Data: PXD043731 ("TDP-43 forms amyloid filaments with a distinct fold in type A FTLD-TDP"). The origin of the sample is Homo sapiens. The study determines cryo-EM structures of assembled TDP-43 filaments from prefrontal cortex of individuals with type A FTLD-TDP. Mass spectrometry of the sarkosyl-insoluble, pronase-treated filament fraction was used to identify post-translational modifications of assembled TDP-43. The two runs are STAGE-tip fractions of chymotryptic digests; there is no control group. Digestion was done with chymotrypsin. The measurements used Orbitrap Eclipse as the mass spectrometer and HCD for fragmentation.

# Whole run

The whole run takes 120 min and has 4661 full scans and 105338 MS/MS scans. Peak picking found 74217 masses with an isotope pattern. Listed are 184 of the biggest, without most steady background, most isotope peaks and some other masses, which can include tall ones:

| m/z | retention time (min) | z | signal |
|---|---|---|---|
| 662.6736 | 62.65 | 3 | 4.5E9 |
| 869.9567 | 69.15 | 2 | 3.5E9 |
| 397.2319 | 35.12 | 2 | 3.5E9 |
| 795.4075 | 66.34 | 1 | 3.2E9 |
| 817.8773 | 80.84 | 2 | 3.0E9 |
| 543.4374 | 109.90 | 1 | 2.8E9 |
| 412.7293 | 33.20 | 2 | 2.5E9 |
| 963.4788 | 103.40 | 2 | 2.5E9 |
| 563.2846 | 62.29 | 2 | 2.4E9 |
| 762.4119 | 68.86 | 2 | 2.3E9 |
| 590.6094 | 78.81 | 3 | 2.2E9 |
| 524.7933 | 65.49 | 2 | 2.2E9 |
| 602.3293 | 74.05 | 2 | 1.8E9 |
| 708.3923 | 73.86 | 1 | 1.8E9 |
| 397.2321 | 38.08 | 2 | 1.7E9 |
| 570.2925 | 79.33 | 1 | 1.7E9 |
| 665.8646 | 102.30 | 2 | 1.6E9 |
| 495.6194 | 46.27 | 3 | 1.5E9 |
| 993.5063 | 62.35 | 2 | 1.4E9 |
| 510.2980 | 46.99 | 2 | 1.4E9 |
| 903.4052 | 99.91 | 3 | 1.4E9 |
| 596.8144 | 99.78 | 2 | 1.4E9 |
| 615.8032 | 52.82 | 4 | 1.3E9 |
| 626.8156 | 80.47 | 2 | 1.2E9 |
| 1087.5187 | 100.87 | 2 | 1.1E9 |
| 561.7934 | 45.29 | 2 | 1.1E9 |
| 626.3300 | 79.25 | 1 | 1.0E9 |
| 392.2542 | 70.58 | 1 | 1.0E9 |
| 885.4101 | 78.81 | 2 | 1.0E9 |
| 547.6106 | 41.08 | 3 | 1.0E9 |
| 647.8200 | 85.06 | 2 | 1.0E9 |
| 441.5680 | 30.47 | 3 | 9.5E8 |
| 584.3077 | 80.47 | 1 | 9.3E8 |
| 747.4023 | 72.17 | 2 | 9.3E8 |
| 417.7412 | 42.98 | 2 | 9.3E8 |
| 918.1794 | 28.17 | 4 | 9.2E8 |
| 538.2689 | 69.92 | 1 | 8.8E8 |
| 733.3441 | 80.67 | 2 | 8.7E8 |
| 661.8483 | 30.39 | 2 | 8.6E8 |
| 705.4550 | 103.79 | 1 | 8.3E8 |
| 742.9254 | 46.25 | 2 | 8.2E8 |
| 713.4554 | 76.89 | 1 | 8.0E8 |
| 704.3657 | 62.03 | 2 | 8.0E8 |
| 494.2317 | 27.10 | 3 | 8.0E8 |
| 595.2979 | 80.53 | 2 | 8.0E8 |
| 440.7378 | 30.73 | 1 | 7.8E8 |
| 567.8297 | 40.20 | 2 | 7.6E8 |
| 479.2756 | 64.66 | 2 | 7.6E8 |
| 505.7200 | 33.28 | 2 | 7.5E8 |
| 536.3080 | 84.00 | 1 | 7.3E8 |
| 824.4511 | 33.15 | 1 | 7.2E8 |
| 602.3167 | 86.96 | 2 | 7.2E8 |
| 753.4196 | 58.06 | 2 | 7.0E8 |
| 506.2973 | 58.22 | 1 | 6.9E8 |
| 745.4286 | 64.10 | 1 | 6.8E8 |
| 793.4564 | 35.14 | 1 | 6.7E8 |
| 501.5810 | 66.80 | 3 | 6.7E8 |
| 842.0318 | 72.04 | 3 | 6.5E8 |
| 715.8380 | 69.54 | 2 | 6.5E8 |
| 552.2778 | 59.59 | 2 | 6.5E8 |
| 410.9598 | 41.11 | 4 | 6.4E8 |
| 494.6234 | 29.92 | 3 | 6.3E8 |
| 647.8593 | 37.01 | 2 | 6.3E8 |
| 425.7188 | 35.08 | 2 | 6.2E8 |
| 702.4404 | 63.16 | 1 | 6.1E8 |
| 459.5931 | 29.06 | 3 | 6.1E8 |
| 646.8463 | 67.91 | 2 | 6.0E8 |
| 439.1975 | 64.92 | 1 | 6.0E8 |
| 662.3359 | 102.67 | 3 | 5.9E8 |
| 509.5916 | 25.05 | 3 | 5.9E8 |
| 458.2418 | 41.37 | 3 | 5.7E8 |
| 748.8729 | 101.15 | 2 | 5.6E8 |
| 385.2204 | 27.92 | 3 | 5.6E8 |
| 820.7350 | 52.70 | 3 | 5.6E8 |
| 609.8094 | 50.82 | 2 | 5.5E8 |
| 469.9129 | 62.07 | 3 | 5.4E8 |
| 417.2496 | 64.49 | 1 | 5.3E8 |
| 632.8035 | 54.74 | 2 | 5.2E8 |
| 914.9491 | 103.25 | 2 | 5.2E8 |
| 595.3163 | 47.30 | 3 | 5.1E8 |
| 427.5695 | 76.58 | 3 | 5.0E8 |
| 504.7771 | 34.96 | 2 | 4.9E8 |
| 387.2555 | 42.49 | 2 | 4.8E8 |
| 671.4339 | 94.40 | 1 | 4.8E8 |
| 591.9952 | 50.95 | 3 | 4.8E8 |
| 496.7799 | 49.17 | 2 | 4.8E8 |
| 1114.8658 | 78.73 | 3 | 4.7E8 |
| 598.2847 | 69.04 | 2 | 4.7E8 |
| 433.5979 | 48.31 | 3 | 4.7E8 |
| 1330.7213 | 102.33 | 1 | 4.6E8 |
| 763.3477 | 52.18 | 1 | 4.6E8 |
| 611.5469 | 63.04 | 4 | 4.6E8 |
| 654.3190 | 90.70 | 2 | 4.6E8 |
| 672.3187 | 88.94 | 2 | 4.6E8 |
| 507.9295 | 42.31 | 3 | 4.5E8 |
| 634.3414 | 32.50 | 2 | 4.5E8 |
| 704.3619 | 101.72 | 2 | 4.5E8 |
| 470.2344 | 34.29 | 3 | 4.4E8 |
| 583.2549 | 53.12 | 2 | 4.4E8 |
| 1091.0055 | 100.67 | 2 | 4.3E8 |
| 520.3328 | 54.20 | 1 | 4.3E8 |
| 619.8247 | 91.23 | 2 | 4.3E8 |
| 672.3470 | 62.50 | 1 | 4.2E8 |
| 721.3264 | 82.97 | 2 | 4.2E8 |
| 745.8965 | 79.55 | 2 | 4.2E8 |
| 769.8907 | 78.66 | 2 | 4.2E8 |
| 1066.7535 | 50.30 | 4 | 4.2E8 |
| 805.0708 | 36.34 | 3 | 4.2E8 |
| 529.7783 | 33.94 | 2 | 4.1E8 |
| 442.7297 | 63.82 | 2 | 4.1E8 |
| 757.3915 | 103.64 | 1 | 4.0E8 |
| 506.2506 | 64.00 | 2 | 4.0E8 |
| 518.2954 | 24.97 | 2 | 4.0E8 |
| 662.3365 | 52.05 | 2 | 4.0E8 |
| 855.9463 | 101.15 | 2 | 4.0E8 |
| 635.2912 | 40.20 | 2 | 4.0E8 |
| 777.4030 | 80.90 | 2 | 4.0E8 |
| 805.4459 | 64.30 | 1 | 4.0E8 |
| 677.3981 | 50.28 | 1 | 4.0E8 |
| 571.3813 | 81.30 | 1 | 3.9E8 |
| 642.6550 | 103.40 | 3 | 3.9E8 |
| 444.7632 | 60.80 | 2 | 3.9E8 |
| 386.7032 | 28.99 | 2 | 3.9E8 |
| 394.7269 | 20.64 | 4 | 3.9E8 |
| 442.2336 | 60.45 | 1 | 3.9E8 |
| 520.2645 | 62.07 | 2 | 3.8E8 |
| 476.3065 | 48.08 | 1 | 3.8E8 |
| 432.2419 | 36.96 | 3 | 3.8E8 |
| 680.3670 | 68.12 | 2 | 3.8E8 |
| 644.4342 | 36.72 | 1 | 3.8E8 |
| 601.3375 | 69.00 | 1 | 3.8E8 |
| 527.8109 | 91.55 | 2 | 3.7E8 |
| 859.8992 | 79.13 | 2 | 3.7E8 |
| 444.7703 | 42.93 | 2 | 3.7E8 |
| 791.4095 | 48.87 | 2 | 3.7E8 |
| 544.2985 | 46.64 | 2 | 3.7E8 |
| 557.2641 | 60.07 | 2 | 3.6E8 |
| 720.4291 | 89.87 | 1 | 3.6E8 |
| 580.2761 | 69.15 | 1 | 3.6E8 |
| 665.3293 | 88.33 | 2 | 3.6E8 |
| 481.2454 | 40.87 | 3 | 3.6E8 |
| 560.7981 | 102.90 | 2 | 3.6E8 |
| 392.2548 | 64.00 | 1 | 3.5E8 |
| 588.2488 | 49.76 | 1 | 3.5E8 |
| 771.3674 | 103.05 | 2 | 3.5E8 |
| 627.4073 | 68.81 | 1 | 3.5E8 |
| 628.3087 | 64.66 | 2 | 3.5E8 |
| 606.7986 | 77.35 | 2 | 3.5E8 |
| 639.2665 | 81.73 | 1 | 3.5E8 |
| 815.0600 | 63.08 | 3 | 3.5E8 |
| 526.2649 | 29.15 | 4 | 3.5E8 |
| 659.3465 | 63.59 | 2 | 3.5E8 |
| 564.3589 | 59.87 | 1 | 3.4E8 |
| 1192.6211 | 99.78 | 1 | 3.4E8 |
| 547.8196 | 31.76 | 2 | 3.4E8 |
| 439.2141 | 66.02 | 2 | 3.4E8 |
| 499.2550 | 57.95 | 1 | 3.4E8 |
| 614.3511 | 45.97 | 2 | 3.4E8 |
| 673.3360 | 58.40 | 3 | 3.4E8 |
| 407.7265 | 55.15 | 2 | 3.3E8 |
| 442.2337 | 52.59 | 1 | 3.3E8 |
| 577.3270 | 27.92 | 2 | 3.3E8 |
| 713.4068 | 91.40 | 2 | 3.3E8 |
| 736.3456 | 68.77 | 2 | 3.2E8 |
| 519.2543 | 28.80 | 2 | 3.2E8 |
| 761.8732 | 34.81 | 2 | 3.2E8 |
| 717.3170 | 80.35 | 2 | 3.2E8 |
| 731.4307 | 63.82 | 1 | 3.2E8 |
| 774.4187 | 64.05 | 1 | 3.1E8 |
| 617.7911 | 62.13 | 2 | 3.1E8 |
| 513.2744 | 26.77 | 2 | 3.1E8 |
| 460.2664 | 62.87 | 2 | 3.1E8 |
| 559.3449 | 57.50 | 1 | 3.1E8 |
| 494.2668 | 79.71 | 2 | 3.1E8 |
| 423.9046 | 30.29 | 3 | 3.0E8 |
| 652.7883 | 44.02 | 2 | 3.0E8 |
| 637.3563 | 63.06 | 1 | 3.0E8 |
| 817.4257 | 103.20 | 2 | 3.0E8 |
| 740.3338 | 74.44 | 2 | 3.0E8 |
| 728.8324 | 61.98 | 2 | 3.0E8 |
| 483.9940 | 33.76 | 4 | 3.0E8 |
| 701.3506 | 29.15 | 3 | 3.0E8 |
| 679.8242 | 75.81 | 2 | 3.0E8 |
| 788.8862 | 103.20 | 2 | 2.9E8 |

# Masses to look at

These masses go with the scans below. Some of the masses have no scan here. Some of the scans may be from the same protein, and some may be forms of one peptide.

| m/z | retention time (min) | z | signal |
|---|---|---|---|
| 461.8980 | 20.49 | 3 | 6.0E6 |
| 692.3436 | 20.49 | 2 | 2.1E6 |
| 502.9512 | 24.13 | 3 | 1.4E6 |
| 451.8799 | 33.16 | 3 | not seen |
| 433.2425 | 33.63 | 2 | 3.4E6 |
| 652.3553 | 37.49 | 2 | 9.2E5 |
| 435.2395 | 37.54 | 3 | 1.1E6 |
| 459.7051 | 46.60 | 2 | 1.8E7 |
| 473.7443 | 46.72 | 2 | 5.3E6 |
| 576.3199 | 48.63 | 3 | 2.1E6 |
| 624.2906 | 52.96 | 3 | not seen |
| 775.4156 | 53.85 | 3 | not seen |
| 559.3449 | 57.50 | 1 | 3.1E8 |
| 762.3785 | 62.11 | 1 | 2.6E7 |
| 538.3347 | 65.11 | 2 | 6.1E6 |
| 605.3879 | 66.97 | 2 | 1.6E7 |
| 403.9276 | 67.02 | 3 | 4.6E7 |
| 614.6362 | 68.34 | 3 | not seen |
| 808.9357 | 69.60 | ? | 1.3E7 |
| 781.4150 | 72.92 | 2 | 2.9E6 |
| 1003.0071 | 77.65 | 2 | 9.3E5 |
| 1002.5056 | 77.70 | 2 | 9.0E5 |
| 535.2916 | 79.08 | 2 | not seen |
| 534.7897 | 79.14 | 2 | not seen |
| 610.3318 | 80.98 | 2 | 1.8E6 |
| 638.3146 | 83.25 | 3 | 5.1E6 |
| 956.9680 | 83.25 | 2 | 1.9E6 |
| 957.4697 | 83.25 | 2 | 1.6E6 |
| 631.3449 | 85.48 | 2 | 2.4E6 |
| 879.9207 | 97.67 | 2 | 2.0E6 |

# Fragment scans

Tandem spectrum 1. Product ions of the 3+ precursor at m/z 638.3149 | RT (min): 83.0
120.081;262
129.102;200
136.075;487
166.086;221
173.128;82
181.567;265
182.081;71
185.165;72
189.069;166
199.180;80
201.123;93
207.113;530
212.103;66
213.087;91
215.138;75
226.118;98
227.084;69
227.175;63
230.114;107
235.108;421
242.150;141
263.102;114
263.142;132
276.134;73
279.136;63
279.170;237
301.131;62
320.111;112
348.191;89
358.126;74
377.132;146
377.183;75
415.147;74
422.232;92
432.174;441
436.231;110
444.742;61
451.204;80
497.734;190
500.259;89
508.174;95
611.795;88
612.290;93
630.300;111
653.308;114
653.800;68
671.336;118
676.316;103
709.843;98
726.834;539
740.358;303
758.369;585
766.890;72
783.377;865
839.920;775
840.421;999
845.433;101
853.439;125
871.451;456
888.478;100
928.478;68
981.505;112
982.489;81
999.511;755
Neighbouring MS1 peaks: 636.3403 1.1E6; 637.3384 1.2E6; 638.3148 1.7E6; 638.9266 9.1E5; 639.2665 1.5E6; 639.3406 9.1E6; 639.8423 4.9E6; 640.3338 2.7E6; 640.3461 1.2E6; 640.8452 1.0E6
Peak annotations:
ion	m/z
y(1) +F	166.086
y(7)^2	497.734
y(9)^2 +LD	611.795
y(10)^2 +E	676.316
y(11)^2 +T	726.834
y(12)^2 +I	783.377
y(13)^2 +I	839.920
b(2) +AY	235.108
b(3) +I	348.191
a(2)	207.113
imm(F)	120.081
imm(Y)	136.075
y(13)^2 M+1	840.421
Sequence: AYIITELDEREREEF (confident, 99%)
Protein: V-type proton ATPase subunit D (ATP6V1D, Q9Y5K8)

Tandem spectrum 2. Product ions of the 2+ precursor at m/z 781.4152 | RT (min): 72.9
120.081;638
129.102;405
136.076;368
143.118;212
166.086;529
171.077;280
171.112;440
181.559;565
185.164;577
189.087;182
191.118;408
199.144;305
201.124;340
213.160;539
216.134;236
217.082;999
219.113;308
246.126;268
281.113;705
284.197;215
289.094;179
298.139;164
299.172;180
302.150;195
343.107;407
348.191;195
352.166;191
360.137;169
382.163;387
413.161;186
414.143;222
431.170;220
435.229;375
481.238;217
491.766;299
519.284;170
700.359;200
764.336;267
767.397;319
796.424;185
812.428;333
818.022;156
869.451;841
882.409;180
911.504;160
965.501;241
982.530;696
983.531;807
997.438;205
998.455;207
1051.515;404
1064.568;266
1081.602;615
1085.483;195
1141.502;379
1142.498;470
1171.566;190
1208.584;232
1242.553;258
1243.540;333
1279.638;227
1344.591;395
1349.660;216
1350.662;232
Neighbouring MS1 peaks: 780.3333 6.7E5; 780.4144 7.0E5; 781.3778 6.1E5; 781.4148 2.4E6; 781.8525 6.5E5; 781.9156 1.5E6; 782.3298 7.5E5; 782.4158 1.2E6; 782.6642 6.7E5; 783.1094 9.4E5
Peak annotations:
ion	m/z
y(1) +F	166.086
y(2) +D	281.113
y(3) +T	382.163
y(4) +V	481.238
y(9)	1064.568
b(2) +VA	171.112
b(8)	869.451
b(8)^2	435.229
b(9) +I	982.530
b(9)^2	491.766
b(10) +V	1081.602
b(9)-NH3	965.501
a(2)	143.118
imm(F)	120.081
b(9) M+1	983.531
Sequence: VAVNNKNEIVVTDF (confident, 99%)
Protein: Tripartite motif-containing protein 3 (TRIM3, O75382)

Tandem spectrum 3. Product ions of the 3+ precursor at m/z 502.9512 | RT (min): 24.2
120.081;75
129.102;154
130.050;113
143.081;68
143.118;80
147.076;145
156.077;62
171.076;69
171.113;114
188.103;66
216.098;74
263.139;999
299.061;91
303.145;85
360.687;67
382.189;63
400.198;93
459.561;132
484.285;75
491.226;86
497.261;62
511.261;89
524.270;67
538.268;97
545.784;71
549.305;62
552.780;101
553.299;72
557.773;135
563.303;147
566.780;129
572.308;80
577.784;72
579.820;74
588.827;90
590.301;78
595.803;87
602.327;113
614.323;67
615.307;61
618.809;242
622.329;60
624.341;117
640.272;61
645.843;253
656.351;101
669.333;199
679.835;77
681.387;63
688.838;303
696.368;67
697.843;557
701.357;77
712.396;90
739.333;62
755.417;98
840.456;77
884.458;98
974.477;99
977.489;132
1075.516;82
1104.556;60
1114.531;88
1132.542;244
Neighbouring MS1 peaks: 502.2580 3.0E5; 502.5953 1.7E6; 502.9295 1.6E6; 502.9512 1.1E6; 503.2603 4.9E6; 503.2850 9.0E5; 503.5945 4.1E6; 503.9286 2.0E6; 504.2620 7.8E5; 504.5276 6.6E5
Peak annotations:
ion	m/z
y(1) +Q	147.076
b(4)	484.285
b(6) +VE	712.396
b(7) +Q	840.456
b(9)^2 +HK	553.299
b(10)^2 +A	588.827
b(11)^2 +A	624.341
y(1)-NH3	130.050
b(10)-H2O^2	579.820
Sequence: LRDVVEQHKAALQ (fairly confident, 90%)
Protein: Tripartite motif-containing protein 3 (TRIM3, O75382)

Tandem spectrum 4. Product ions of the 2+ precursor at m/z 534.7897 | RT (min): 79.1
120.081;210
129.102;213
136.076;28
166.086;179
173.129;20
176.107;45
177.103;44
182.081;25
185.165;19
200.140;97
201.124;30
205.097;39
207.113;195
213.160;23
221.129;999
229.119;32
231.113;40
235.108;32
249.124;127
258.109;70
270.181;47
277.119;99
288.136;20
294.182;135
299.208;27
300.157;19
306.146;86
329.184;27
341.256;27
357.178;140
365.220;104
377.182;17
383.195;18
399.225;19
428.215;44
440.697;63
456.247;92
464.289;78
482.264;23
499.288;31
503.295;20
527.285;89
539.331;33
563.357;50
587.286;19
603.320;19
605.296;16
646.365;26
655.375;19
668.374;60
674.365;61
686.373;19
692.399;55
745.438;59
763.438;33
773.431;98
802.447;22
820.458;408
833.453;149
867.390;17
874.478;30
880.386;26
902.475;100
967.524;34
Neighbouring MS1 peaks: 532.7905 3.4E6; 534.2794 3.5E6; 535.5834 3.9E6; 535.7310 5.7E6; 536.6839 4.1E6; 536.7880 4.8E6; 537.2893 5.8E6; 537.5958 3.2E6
Peak annotations:
ion	m/z
y(1) +F	166.086
y(2) +K	294.182
y(3) +A	365.220
y(4) +V	464.289
y(5) +V	563.357
y(6) +E	692.399
y(7) +A	763.438
y(8) +G	820.458
y(9) +F	967.524
b(2) +TF	249.124
b(3) +G	306.146
b(4) +A	377.182
b(6) +EV	605.296
y(8)-H2O	802.447
b(2)-H2O	231.113
b(3)-H2O	288.136
b(6)-H2O	587.286
a(2)	221.129
FG-CO internal	177.103
AK internal	200.140
EV-CO internal	201.124
FG internal	205.097
EV internal	229.119
GAE internal	258.109
VVA internal	270.181
VAK internal	299.208
AEV internal	300.157
GAEV internal	357.178
AEVV internal	399.225
imm(F)	120.081
Sequence: TFGAEVVAKF (confident, 99%)
Protein: Serine/threonine-protein phosphatase PP1-alpha catalytic subunit (PPP1CA, P62136) (or a close relative)

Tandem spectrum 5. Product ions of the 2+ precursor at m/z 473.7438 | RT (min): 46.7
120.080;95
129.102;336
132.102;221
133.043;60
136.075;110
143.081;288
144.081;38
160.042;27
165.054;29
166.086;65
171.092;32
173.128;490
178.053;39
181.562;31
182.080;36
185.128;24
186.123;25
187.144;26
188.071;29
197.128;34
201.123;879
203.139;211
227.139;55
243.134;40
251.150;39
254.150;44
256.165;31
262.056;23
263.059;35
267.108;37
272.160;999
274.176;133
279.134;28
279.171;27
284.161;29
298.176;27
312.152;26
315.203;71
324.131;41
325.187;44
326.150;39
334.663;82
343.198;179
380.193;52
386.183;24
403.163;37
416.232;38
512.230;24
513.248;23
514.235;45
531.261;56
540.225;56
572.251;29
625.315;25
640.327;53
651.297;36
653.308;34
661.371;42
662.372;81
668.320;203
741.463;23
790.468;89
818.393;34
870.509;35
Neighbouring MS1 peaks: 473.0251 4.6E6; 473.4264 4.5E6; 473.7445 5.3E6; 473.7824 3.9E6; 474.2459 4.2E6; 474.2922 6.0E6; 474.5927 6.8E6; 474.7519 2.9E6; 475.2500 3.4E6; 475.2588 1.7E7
Peak annotations:
ion	m/z
y(1) +F	166.086
y(2) +L	279.171
y(3) +H	416.232
y(6) +C[Carbamidomethyl]LE	818.393
b(4)	531.261
b(5) +H	668.320
b(5)^2	334.663
b(4)-H2O	513.248
b(4)-NH3	514.235
b(5)-NH3	651.297
b(5)-NH3^2	326.150
a(5)	640.327
imm(F)	120.080
imm(C(cam))	133.043
Sequence: KC[Carbamidomethyl]LEHLF (fairly confident, 90%)
Protein: Retinoic acid receptor RXR-beta (RXRB, P28702) (or a close relative)

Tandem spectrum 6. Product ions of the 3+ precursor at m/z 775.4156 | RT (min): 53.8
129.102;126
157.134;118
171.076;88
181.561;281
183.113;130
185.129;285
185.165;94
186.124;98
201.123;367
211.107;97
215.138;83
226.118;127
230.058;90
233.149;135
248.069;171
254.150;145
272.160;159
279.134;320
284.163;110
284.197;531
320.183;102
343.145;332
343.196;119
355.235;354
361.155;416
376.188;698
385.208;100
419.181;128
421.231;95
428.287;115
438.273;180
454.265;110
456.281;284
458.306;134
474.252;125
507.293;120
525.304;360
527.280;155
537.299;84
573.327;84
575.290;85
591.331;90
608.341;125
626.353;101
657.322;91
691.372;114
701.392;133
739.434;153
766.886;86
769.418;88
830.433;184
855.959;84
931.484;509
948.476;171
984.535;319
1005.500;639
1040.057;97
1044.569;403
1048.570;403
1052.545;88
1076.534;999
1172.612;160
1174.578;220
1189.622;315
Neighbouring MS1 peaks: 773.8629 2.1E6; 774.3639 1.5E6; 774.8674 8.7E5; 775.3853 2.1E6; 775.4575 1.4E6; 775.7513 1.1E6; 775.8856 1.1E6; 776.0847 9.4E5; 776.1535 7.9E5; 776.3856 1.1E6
Peak annotations:
ion	m/z
y(4)	458.306
y(6) +NE	701.392
y(7) +E	830.433
y(8) +T	931.484
y(9) +L	1044.569
y(10) +Q	1172.612
y(18)^2	984.535
y(19)^2 +Q	1048.570
b(6)	657.322
b(10)^2	527.280
y(19)-NH3^2	1040.057
b(2)-H2O	211.107
a(2)	201.123
p-H2O^3	769.418
QLT internal	343.196
Sequence: EVQGSRPGKNVQLTENEIRGL (confident, 99%)
Protein: Serine/threonine-protein phosphatase PP1-alpha catalytic subunit (PPP1CA, P62136)

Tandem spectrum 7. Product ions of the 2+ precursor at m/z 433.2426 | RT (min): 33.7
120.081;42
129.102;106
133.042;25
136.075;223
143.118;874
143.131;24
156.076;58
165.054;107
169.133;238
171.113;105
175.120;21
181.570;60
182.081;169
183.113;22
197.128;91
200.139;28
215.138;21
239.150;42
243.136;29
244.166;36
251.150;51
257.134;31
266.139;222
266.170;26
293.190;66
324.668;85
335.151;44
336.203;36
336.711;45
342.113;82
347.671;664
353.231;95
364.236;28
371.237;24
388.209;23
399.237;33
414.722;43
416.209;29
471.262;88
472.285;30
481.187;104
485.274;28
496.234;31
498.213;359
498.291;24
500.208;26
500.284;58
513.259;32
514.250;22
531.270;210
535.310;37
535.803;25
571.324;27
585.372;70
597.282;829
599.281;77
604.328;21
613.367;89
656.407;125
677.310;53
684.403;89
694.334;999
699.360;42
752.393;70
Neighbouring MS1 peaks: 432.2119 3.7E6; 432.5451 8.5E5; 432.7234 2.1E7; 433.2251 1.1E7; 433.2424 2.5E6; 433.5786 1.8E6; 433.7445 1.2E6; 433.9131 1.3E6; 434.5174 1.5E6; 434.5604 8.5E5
Peak annotations:
ion	m/z
y(1) +Y	182.081
y(6)	752.393
b(2) +IE	243.136
b(3) +R	399.237
b(4) +T	500.284
b(5) +L	613.367
b(6) +A	684.403
a(2)	215.138
a(3)	371.237
a(4)	472.285
a(5)	585.372
a(6)	656.407
imm(Y)	136.075
Sequence: IERTLAY (fairly confident, 85%); alternatively something unlisted (doubtful, 15%)
Protein: V-type proton ATPase subunit D (ATP6V1D, Q9Y5K8)

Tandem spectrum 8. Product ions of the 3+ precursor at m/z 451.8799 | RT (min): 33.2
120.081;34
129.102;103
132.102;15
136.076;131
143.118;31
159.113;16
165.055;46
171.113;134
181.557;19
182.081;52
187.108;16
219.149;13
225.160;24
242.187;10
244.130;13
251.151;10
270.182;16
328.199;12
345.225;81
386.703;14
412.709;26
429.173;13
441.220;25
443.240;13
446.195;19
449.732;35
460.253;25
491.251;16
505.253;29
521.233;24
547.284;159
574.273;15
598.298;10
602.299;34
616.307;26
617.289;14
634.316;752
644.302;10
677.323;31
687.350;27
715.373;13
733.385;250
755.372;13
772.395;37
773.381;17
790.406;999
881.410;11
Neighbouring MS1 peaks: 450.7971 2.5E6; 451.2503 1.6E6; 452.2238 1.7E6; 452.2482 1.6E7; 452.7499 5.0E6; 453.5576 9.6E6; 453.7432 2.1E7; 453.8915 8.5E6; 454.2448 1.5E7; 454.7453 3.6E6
Peak annotations:
ion	m/z
y(1) +Y	182.081
b(2) +KI	242.187
b(6)	687.350
b(7)^2 +H	412.709
b(8)^2 +G	441.220
b(9)^2 +Q	505.253
b(2)-NH3	225.160
imm(Y)	136.076
Sequence: KIC[Carbamidomethyl]GDIHGQYY (fairly confident, 90%)
Protein: Serine/threonine-protein phosphatase PP1-alpha catalytic subunit (PPP1CA, P62136) (or a close relative)
Likely co-fragmented peptide: IGVSSDRGL, charge 2, m/z 452.25; its peaks: y(1) 132.102, b(2) 171.113, b(3) 270.182, y(3) 345.225, y(4) 460.253, y(5) 547.284, y(6) 634.316, b(7) 715.373, y(7) 733.385, b(8) 772.395, y(8) 790.406

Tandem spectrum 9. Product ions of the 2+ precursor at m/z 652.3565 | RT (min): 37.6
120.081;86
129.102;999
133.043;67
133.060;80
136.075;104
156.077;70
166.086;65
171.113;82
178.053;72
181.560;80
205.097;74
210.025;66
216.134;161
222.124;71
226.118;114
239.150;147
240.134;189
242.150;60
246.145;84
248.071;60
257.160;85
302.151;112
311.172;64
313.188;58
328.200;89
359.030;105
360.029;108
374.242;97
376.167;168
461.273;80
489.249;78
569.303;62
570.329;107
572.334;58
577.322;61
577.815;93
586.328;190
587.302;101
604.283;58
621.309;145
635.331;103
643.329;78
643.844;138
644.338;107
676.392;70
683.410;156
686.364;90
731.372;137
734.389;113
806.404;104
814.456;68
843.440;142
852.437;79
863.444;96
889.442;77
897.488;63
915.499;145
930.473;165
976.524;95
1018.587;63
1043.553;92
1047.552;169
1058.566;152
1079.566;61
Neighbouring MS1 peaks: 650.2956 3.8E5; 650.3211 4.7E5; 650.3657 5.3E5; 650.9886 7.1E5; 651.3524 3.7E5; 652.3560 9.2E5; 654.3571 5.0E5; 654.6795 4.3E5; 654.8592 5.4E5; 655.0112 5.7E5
Peak annotations:
ion	m/z
y(1) +N	133.060
y(2) +L	246.145
y(3) +K	374.242
y(4) +S	461.273
y(5) +C[Carbamidomethyl]	621.309
y(6) +I	734.389
y(7) +E	863.444
y(8) +L	976.524
y(9) +A	1047.552
b(2) +KQ	257.160
b(3) +A	328.200
b(5) +LE	570.329
b(6) +I	683.410
b(7) +C[Carbamidomethyl]	843.440
b(8) +S	930.473
b(9) +K	1058.566
b(10)^2 +L	586.328
y(5)-NH3	604.283
y(5)-H2O^2	302.151
b(2)-H2O	239.150
b(2)-NH3	240.134
b(3)-NH3	311.172
b(10)-H2O^2	577.322
b(10)-NH3^2	577.815
p-NH3^2	643.844
SK internal	216.134
C[Carbamidomethyl]S internal	248.071
QAL internal	313.188
C[Carbamidomethyl]SK internal	376.167
IC[Carbamidomethyl]SK internal	489.249
imm(C(cam))	133.043
Sequence: KQALEIC[Carbamidomethyl]SKLN (confident, 99%)
Protein: NUAK family SNF1-like kinase 1 (NUAK1, O60285)

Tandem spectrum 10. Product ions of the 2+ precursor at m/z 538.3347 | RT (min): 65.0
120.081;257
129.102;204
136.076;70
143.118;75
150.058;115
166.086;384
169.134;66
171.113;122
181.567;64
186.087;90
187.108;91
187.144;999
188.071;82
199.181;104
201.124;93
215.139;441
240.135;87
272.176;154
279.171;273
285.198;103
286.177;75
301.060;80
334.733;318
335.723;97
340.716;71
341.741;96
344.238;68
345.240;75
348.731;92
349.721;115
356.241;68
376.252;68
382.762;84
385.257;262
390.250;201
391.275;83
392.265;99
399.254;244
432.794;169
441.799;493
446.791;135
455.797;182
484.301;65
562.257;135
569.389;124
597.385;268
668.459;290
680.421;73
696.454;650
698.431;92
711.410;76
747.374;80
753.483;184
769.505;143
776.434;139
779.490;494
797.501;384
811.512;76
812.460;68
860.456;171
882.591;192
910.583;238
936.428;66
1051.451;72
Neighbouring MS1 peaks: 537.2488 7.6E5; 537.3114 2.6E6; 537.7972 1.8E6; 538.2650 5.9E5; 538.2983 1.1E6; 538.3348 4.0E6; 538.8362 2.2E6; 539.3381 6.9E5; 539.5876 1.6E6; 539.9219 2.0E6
Peak annotations:
ion	m/z
y(1) +F	166.086
y(2) +L	279.171
b(3) +AKR	356.241
b(4) +Q	484.301
b(5) +L	597.385
b(6) +V	696.454
b(6)^2	348.731
b(7) +T	797.501
b(7)^2	399.254
b(8) +L	910.583
b(8)^2	455.797
b(7)-H2O	779.490
b(7)-H2O^2	390.250
b(8)-H2O^2	446.791
a(5)	569.389
a(6)	668.459
a(7)	769.505
a(8)	882.591
imm(F)	120.081
Sequence: AKRQLVTLF (confident, 99%)
Protein: Serine/threonine-protein phosphatase PP1-alpha catalytic subunit (PPP1CA, P62136) (or a close relative)

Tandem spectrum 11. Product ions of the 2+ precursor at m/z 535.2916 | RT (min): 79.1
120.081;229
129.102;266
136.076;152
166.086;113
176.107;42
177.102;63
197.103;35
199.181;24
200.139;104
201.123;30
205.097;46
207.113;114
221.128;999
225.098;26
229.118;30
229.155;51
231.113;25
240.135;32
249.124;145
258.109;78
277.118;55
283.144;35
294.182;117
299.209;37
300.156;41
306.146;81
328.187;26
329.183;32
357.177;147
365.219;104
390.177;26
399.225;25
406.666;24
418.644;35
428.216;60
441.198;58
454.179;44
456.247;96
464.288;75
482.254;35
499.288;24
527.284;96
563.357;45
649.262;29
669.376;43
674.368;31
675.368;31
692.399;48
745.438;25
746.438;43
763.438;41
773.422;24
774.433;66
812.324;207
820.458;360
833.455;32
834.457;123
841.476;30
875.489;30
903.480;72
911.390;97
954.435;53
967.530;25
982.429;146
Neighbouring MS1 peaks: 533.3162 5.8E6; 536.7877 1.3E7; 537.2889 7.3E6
Peak annotations:
ion	m/z
y(1) +F	166.086
y(2) +K	294.182
y(3) +A	365.219
y(4) +V	464.288
y(5) +V	563.357
y(6) +E	692.399
y(7) +A	763.438
y(8) +G	820.458
y(9) +F	967.530
b(2) +TF	249.124
b(3) +G	306.146
y(6)-NH3	675.368
b(2)-H2O	231.113
a(2)	221.128
FG-CO internal	177.102
AK internal	200.139
EV-CO internal	201.123
FG internal	205.097
EV internal	229.118
GAE internal	258.109
VAK internal	299.209
AEV internal	300.156
EVV internal	328.187
GAEV internal	357.177
AEVV internal	399.225
imm(F)	120.081
Sequence: TFGAEVVAKF at M+1 (confident, 99%)
Protein: Serine/threonine-protein phosphatase PP1-alpha catalytic subunit (PPP1CA, P62136) (or a close relative)

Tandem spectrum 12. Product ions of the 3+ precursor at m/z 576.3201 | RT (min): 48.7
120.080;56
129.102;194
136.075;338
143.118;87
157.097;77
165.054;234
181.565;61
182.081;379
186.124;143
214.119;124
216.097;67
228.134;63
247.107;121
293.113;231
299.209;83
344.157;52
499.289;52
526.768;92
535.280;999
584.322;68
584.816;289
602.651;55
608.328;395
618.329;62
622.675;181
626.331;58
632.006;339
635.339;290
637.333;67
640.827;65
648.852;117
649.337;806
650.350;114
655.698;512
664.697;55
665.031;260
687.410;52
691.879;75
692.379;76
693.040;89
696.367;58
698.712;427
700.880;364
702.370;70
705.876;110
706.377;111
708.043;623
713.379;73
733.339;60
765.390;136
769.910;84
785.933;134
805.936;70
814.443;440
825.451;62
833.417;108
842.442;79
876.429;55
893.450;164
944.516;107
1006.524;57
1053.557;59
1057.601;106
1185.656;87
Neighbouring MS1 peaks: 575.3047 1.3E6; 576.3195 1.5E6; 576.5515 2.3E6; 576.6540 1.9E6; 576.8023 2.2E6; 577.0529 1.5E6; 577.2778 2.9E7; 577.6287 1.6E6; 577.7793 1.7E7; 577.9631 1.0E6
Peak annotations:
ion	m/z
y(6)	687.410
y(8) +QE	944.516
y(9) +L	1057.601
y(10) +Q	1185.656
y(12)^2 +SQ	700.880
y(14)^2 +GI	785.933
y(15)^2 +G	814.443
b(2) +VG	157.097
b(3) +G	214.119
y(10)-H2O^2	584.322
y(10)-NH3^2	584.816
y(11)-NH3^2	648.852
y(12)-H2O^2	691.879
y(15)-NH3^2	805.936
a(2)	129.102
a(3)	186.124
GGI internal	228.134
SQQ internal	344.157
y(12)-H2O^2 M+1	692.379
Sequence: VGGISQQLQERKAEAL (confident, 99%)
Protein: Tripartite motif-containing protein 3 (TRIM3, O75382)

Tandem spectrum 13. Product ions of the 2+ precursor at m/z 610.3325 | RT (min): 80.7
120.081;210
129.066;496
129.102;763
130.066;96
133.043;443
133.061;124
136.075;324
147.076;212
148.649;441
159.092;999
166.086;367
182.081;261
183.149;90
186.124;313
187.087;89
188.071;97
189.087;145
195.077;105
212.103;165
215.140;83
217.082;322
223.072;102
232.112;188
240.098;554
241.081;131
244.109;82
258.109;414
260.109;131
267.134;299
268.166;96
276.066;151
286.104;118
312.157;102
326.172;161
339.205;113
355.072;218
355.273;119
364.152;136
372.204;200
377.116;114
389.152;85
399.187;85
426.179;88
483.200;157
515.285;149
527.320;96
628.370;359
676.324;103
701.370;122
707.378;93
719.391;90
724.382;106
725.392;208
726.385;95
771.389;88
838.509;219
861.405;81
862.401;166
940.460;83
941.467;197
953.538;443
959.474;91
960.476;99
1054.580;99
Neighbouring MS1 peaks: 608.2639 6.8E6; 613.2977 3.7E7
Peak annotations:
ion	m/z
y(1) +F	166.086
y(2) +T	267.134
b(3) +KLI	355.273
b(5) +GD	527.320
b(6) +T	628.370
b(8) +PI	838.509
b(9) +D	953.538
b(10) +T	1054.580
y(3)-H2O	364.152
y(9)-H2O	960.476
imm(F)	120.081
Sequence: KLIGDTPIDTF (confident, 99%)
Protein: Retinoic acid receptor RXR-beta (RXRB, P28702) (or a close relative)

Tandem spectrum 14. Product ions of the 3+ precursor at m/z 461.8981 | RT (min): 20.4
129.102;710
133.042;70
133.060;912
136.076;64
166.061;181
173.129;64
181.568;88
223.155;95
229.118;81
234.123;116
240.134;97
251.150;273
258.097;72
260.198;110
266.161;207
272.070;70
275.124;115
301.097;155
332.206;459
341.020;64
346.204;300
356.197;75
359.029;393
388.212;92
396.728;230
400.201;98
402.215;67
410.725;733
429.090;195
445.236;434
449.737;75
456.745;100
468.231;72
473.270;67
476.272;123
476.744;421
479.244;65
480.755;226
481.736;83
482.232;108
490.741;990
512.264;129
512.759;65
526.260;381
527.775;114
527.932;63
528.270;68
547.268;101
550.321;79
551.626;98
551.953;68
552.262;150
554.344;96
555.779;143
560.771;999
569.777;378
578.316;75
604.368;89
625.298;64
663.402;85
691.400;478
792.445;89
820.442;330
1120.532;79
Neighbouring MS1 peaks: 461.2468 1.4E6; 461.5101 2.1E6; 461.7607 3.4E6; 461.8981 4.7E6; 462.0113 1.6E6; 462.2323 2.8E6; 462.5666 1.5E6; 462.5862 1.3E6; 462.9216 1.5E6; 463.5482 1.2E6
Peak annotations:
ion	m/z
y(1) +N	133.060
b(5)	554.344
b(6) +H	691.400
b(6)^2	346.204
b(7) +E	820.442
b(7)^2	410.725
b(8)^2 +C[Carbamidomethyl]	490.741
b(9)^2 +A	526.260
b(10)^2 +S	569.777
y(2)-NH3	229.118
b(7)-NH3^2	402.215
b(8)-H2O^2	481.736
b(8)-NH3^2	482.232
b(10)-H2O	1120.532
b(10)-H2O^2	560.771
a(6)	663.402
a(7)	792.445
imm(C(cam))	133.042
Sequence: LLRGNHEC[Carbamidomethyl]ASIN (confident, 99%)
Protein: Serine/threonine-protein phosphatase PP1-alpha catalytic subunit (PPP1CA, P62136) (or a close relative)

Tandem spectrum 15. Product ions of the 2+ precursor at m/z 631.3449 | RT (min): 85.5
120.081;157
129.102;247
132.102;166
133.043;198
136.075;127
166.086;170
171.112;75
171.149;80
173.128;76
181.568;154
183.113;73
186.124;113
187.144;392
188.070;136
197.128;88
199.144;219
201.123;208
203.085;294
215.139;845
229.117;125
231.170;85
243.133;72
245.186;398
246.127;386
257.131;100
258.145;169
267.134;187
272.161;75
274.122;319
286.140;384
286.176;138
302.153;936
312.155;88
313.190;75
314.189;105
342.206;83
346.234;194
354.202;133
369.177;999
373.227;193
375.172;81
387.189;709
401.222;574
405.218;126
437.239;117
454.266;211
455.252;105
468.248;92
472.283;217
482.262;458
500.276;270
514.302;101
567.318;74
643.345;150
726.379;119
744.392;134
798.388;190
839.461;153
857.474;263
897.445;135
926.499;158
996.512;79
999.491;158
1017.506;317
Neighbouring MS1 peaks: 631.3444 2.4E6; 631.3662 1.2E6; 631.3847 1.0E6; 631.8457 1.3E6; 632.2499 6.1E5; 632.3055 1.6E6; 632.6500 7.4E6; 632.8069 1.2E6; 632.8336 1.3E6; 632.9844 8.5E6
Peak annotations:
ion	m/z
y(1) +L	132.102
y(2) +L	245.186
y(3) +C[Carbamidomethyl]	405.218
b(2) +GK	186.124
b(4) +QS	401.222
b(5) +L	514.302
b(6) +E	643.345
b(7) +T	744.392
b(8) +I	857.474
b(9) +C[Carbamidomethyl]	1017.506
b(7)-H2O	726.379
b(8)-H2O	839.461
b(9)-H2O	999.491
imm(C(cam))	133.043
Sequence: GKQSLETIC[Carbamidomethyl]LL (confident, 99%)
Protein: Serine/threonine-protein phosphatase PP1-alpha catalytic subunit (PPP1CA, P62136) (or a close relative)

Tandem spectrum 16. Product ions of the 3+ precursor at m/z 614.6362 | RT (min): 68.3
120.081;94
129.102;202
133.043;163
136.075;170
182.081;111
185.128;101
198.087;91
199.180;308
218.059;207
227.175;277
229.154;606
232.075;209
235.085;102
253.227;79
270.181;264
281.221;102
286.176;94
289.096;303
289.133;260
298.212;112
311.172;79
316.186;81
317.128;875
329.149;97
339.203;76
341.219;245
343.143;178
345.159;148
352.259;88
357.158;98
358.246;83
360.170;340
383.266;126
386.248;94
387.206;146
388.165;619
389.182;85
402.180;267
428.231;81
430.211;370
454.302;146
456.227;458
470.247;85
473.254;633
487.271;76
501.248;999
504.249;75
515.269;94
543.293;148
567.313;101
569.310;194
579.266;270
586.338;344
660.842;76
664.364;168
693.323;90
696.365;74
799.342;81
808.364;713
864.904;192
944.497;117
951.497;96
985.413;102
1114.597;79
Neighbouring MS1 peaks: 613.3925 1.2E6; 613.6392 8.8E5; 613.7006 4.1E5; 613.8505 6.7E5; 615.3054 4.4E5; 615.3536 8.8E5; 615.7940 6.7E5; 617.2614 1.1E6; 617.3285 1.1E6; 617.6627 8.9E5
Peak annotations:
ion	m/z
y(1) +Y	182.081
y(2) +F	329.149
y(8)^2	579.266
y(10)^2 +LD	693.323
y(12)^2 +TE	808.364
y(13)^2 +I	864.904
b(2) +II	227.175
a(2)	199.180
imm(F)	120.081
imm(Y)	136.075
Sequence: IITELDEREREEFY (fairly confident, 90%)
Protein: V-type proton ATPase subunit D (ATP6V1D, Q9Y5K8)

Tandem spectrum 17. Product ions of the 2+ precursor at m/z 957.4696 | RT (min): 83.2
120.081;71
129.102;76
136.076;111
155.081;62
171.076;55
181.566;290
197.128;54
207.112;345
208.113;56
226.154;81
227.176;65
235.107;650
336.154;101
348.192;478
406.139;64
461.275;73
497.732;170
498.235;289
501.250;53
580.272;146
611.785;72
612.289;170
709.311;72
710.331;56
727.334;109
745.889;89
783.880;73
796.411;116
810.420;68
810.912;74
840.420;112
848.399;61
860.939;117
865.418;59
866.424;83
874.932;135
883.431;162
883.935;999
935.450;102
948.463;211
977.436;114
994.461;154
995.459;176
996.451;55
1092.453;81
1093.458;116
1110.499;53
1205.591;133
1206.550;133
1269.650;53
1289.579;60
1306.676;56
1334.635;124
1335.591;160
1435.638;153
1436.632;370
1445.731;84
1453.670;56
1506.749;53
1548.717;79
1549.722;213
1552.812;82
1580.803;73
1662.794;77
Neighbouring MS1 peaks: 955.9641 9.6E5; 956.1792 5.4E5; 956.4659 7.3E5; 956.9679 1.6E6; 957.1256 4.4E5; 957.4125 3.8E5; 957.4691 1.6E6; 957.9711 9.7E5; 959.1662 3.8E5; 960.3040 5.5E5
Peak annotations:
ion	m/z
y(4)	580.272
y(5) +E	709.311
y(6) +R	865.418
y(7) +E	994.461
y(7)^2	497.732
y(9)^2 +LD	611.785
b(2) +AY	235.107
b(3) +I	348.192
b(4) +I	461.275
y(7)-NH3	977.436
y(8)-NH3	1092.453
y(11)-NH3	1435.638
y(12)-NH3	1548.717
a(2)	207.112
imm(F)	120.081
imm(Y)	136.076
a(2) M+1	208.113
y(7)^2 M+1	498.235
y(9)^2 M+1	612.289
y(6) M+1	866.424
y(7) M+1	995.459
y(8)-NH3 M+1	1093.458
y(11)-NH3 M+1	1436.632
y(12)-NH3 M+1	1549.722
Sequence: AYIITELDEREREEF at M+1 (confident, 99%)
Protein: V-type proton ATPase subunit D (ATP6V1D, Q9Y5K8)

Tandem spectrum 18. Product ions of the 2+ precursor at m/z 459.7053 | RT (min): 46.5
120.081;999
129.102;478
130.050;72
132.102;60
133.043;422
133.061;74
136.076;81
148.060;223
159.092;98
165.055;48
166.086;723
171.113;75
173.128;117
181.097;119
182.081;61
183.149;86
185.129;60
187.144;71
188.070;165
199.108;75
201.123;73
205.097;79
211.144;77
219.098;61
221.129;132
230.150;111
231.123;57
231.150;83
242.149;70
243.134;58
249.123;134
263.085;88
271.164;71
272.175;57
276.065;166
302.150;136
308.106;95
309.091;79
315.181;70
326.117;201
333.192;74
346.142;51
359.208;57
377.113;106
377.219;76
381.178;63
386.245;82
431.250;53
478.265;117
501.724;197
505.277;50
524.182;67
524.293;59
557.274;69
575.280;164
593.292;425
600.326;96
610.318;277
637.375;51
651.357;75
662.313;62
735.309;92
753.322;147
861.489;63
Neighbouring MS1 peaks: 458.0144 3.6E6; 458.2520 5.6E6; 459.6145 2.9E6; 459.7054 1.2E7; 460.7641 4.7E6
Peak annotations:
ion	m/z
y(1) +F	166.086
y(2) +C[Carbamidomethyl]	326.117
b(2) +KT	230.150
b(3) +F	377.219
b(4) +T	478.265
b(5) +D	593.292
b(6) +C[Carbamidomethyl]	753.322
y(2)-H2O	308.106
y(4)-H2O	524.182
b(3)-H2O	359.208
b(4)-NH3^2	231.123
b(5)-H2O	575.280
b(6)-H2O	735.309
TDC[Carbamidomethyl] internal	377.113
imm(F)	120.081
imm(C(cam))	133.043
Sequence: KTFTDC[Carbamidomethyl]F (confident, 99%)
Protein: Serine/threonine-protein phosphatase PP1-alpha catalytic subunit (PPP1CA, P62136) (or a close relative)

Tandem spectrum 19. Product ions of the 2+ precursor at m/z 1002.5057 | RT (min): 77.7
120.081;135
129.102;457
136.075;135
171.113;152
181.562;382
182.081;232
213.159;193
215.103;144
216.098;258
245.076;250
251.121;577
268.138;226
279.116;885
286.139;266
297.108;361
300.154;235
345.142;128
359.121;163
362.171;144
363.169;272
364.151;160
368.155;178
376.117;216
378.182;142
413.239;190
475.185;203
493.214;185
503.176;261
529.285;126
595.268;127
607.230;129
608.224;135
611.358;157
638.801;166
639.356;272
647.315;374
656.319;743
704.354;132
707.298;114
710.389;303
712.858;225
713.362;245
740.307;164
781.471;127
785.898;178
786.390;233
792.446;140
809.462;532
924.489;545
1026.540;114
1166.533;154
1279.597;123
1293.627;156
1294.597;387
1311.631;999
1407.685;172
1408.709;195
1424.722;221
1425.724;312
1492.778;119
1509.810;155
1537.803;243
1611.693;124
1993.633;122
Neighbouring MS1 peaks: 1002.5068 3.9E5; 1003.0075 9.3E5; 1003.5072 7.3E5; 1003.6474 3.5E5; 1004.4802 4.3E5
Peak annotations:
ion	m/z
y(1) +Y	182.081
y(2) +D	297.108
b(6)	639.356
b(7) +A	710.389
b(8) +V	809.462
b(9) +D	924.489
b(13)	1311.631
b(13)^2	656.319
b(14) +I	1424.722
b(14)^2	712.858
b(15) +I	1537.803
b(2)-NH3	268.138
b(8)-NH3	792.446
b(13)-H2O	1293.627
b(13)-H2O^2	647.315
b(14)-NH3	1407.685
b(14)-NH3^2	704.354
a(6)	611.358
a(8)	781.471
a(15)	1509.810
VA internal	171.113
IV internal	213.159
VD internal	215.103
TN internal	216.098
AVD internal	286.139
imm(Y)	136.075
b(14)^2 M+1	713.362
b(14) M+1	1425.724
Sequence: QRPTGVAVDTNGDIIVADY (confident, 99%)
Protein: Tripartite motif-containing protein 3 (TRIM3, O75382)

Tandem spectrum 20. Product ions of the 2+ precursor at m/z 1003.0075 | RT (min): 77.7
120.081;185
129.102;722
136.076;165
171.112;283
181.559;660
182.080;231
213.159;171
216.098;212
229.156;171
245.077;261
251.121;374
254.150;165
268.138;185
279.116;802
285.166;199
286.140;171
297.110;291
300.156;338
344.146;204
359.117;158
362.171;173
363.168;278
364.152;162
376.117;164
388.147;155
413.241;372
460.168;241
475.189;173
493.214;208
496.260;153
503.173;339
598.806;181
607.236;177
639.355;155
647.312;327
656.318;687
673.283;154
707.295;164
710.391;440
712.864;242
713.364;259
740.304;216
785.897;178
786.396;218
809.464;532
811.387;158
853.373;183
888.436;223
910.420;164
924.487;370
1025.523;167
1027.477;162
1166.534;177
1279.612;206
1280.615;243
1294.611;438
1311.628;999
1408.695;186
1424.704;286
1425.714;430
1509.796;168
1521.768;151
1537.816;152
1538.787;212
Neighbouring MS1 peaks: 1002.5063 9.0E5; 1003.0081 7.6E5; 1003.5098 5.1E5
Peak annotations:
ion	m/z
y(1) +Y	182.080
y(2) +D	297.110
y(12)	1294.611
y(15) +GVA	1521.768
b(2) +QR	285.166
b(6)	639.355
b(7) +A	710.391
b(8) +V	809.464
b(9) +D	924.487
b(10) +T	1025.523
b(12)^2 +NG	598.806
b(13) +D	1311.628
b(13)^2	656.318
b(14) +I	1424.704
b(14)^2	712.864
b(15) +I	1537.816
b(2)-NH3	268.138
b(13)-H2O^2	647.312
a(15)	1509.796
AVD internal	286.140
DTNG internal	388.147
imm(Y)	136.076
b(14)^2 M+1	713.364
b(14) M+1	1425.714
Sequence: QRPTGVAVDTNGDIIVADY at M+1 (confident, 98%)
Protein: Tripartite motif-containing protein 3 (TRIM3, O75382)

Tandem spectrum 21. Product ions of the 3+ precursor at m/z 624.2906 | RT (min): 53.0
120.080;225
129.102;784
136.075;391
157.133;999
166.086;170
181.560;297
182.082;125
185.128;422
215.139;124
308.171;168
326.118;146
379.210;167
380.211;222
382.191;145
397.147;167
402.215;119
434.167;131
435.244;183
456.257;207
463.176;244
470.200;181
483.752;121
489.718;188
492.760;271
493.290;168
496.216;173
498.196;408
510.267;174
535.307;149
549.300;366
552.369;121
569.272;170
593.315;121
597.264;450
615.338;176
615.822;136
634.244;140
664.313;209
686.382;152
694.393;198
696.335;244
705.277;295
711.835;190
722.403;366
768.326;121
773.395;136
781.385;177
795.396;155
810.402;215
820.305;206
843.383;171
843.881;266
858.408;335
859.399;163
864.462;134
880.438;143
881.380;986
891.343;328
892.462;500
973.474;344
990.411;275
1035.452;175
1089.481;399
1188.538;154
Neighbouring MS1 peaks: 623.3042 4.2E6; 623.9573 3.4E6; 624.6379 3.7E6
Peak annotations:
ion	m/z
y(1) +F	166.086
y(2) +C[Carbamidomethyl]	326.118
y(3) +H	463.176
y(5) +GN	634.244
y(6) +A	705.277
y(7) +D	820.305
y(8) +A	891.343
y(9) +V	990.411
y(10) +V	1089.481
y(11) +V	1188.538
b(2) +AL	185.128
b(8)	781.385
b(7)-H2O	664.313
b(8)-H2O^2	382.191
b(17)-H2O^2	843.881
a(2)	157.133
SDGH internal	397.147
imm(F)	120.080
Sequence: ALTSDGHVVVADAGNHC[Carbamidomethyl]F at M+1 (confident, 99%)
Protein: Tripartite motif-containing protein 3 (TRIM3, O75382)

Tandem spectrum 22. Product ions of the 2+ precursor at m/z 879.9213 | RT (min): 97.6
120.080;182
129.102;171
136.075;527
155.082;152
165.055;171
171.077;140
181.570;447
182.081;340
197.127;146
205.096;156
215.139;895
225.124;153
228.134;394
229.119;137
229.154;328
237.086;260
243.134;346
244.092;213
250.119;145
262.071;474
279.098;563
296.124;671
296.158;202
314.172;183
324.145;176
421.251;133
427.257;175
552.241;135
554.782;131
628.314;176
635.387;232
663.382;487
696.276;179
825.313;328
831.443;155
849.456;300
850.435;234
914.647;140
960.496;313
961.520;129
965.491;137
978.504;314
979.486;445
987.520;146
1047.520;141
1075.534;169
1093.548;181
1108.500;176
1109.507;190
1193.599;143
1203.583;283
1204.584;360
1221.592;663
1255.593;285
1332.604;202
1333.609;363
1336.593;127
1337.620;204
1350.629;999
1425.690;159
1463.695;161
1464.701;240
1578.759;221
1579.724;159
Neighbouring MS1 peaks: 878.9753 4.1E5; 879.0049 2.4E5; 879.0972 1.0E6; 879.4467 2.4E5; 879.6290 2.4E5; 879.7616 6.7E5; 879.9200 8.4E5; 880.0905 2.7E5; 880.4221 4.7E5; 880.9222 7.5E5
Peak annotations:
ion	m/z
y(1) +Y	182.081
y(2) +N	296.124
y(10)	1332.604
b(2) +EI	243.134
b(3) +A	314.172
b(4) +L	427.257
b(6) +VH	663.382
b(7) +W	849.456
b(8) +E	978.504
b(10) +NE	1221.592
b(11) +E	1350.629
b(12) +L	1463.695
y(2)-NH3	279.098
b(2)-H2O	225.124
b(3)-H2O	296.158
b(7)-H2O	831.443
b(8)-H2O	960.496
b(9)-NH3	1075.534
b(10)-H2O	1203.583
b(10)-NH3	1204.584
b(11)-NH3	1333.609
a(2)	215.139
a(6)	635.387
a(10)	1193.599
LN internal	228.134
EN internal	244.092
HW internal	324.145
imm(Y)	136.075
b(12) M+1	1464.701
Sequence: EIALVHWENEELNY (confident, 99%)
Protein: Required for meiotic nuclear division protein 1 homolog (RMND1, Q9NWS8)

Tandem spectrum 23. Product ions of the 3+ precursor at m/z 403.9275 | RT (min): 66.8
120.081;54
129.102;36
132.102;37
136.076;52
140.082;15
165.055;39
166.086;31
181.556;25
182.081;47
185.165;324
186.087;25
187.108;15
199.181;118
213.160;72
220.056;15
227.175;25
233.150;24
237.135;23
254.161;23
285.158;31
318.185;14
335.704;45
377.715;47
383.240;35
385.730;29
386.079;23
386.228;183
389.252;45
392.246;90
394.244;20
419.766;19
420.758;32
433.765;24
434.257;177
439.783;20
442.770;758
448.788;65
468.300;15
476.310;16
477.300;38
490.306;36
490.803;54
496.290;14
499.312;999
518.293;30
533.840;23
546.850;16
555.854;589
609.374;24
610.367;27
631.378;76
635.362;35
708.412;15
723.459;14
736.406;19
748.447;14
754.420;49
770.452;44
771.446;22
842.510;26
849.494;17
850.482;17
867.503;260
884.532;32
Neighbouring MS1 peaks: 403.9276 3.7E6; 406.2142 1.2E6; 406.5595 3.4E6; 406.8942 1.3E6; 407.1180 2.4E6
Peak annotations:
ion	m/z
y(1) +L	132.102
y(2) +T	233.150
y(3) +R	389.252
y(4) +E	518.293
y(5) +I	631.378
y(6)^2 +R	394.244
y(7) +P	884.532
y(7)^2	442.770
y(8)^2 +I	499.312
y(9)^2 +I	555.854
b(2) +VI	213.160
y(6)-NH3	770.452
y(6)-NH3^2	385.730
y(7)-NH3	867.503
y(7)-H2O^2	433.765
y(7)-NH3^2	434.257
y(8)-H2O^2	490.306
y(8)-NH3^2	490.803
y(9)-H2O^2	546.850
a(2)	185.165
II-CO internal	199.181
II internal	227.175
PR internal	254.161
PRIE internal	496.290
Sequence: VIIPRIERTL (confident, 99%)
Protein: V-type proton ATPase subunit D (ATP6V1D, Q9Y5K8)

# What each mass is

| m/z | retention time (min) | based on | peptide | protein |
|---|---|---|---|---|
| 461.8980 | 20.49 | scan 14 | LLRGNHEC[Carbamidomethyl]ASIN | PPP1CA (or a close relative) |
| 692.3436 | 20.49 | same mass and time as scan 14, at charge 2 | LLRGNHEC[Carbamidomethyl]ASIN | PPP1CA (or a close relative) |
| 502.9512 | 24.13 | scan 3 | LRDVVEQHKAALQ | TRIM3 |
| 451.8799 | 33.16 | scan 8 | KIC[Carbamidomethyl]GDIHGQYY | PPP1CA (or a close relative) |
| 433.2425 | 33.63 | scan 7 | IERTLAY | ATP6V1D |
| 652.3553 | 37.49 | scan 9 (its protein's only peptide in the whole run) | KQALEIC[Carbamidomethyl]SKLN | NUAK1 (rests on one peptide) |
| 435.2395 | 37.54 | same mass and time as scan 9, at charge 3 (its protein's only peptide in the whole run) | KQALEIC[Carbamidomethyl]SKLN | NUAK1 (rests on one peptide) |
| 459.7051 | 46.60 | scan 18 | KTFTDC[Carbamidomethyl]F | PPP1CA (or a close relative) |
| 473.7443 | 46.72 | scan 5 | KC[Carbamidomethyl]LEHLF | RXRB (or a close relative) |
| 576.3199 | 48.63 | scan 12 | VGGISQQLQERKAEAL | TRIM3 |
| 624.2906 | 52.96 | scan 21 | ALTSDGHVVVADAGNHC[Carbamidomethyl]F at M+1 | TRIM3 |
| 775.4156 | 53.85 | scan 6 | EVQGSRPGKNVQLTENEIRGL | PPP1CA |
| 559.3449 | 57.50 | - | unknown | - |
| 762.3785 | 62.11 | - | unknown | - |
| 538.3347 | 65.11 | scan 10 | AKRQLVTLF | PPP1CA (or a close relative) |
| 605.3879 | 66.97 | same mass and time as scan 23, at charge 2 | VIIPRIERTL | ATP6V1D |
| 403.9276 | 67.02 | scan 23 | VIIPRIERTL | ATP6V1D |
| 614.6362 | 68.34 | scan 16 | IITELDEREREEFY | ATP6V1D |
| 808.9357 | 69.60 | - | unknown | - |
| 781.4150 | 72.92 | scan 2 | VAVNNKNEIVVTDF | TRIM3 |
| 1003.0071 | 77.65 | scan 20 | QRPTGVAVDTNGDIIVADY at M+1 | TRIM3 |
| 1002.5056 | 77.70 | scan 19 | QRPTGVAVDTNGDIIVADY | TRIM3 |
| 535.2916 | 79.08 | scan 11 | TFGAEVVAKF at M+1 | PPP1CA (or a close relative) |
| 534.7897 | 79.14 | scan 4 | TFGAEVVAKF | PPP1CA (or a close relative) |
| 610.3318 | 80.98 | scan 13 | KLIGDTPIDTF | RXRB (or a close relative) |
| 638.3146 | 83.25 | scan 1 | AYIITELDEREREEF | ATP6V1D |
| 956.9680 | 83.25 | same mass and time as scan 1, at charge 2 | AYIITELDEREREEF | ATP6V1D |
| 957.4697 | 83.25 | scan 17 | AYIITELDEREREEF at M+1 | ATP6V1D |
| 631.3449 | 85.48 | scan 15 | GKQSLETIC[Carbamidomethyl]LL | PPP1CA (or a close relative) |
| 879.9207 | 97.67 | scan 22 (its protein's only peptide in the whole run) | EIALVHWENEELNY | RMND1 (rests on one peptide) |

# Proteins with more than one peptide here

- Scans 1, 7, 16, 17 and 23: 4 peptides of V-type proton ATPase subunit D (ATP6V1D, Q9Y5K8). These scans cover residues 175-200 of its 247 residues.
- Scans 2, 3, 12, 19, 20 and 21: 5 peptides of Tripartite motif-containing protein 3 (TRIM3, O75382). These scans cover residues 151-163, 183-198, 534-552, 628-641 and 720-737 of its 744 residues.
- Scans 4, 6, 8, 10, 11, 14, 15 and 18: 7 peptides of Serine/threonine-protein phosphatase PP1-alpha catalytic subunit (PPP1CA, P62136). These scans cover residues 18-38, 60-70, 97-107, 120-131, 150-156, 226-235 and 259-267 of its 330 residues. 6 of the peptides could also come from a close relative.
- Scans 5 and 13: 2 peptides of Retinoic acid receptor RXR-beta (RXRB, P28702). These scans cover residues 502-508 and 511-521 of its 533 residues. Each could also come from a close relative.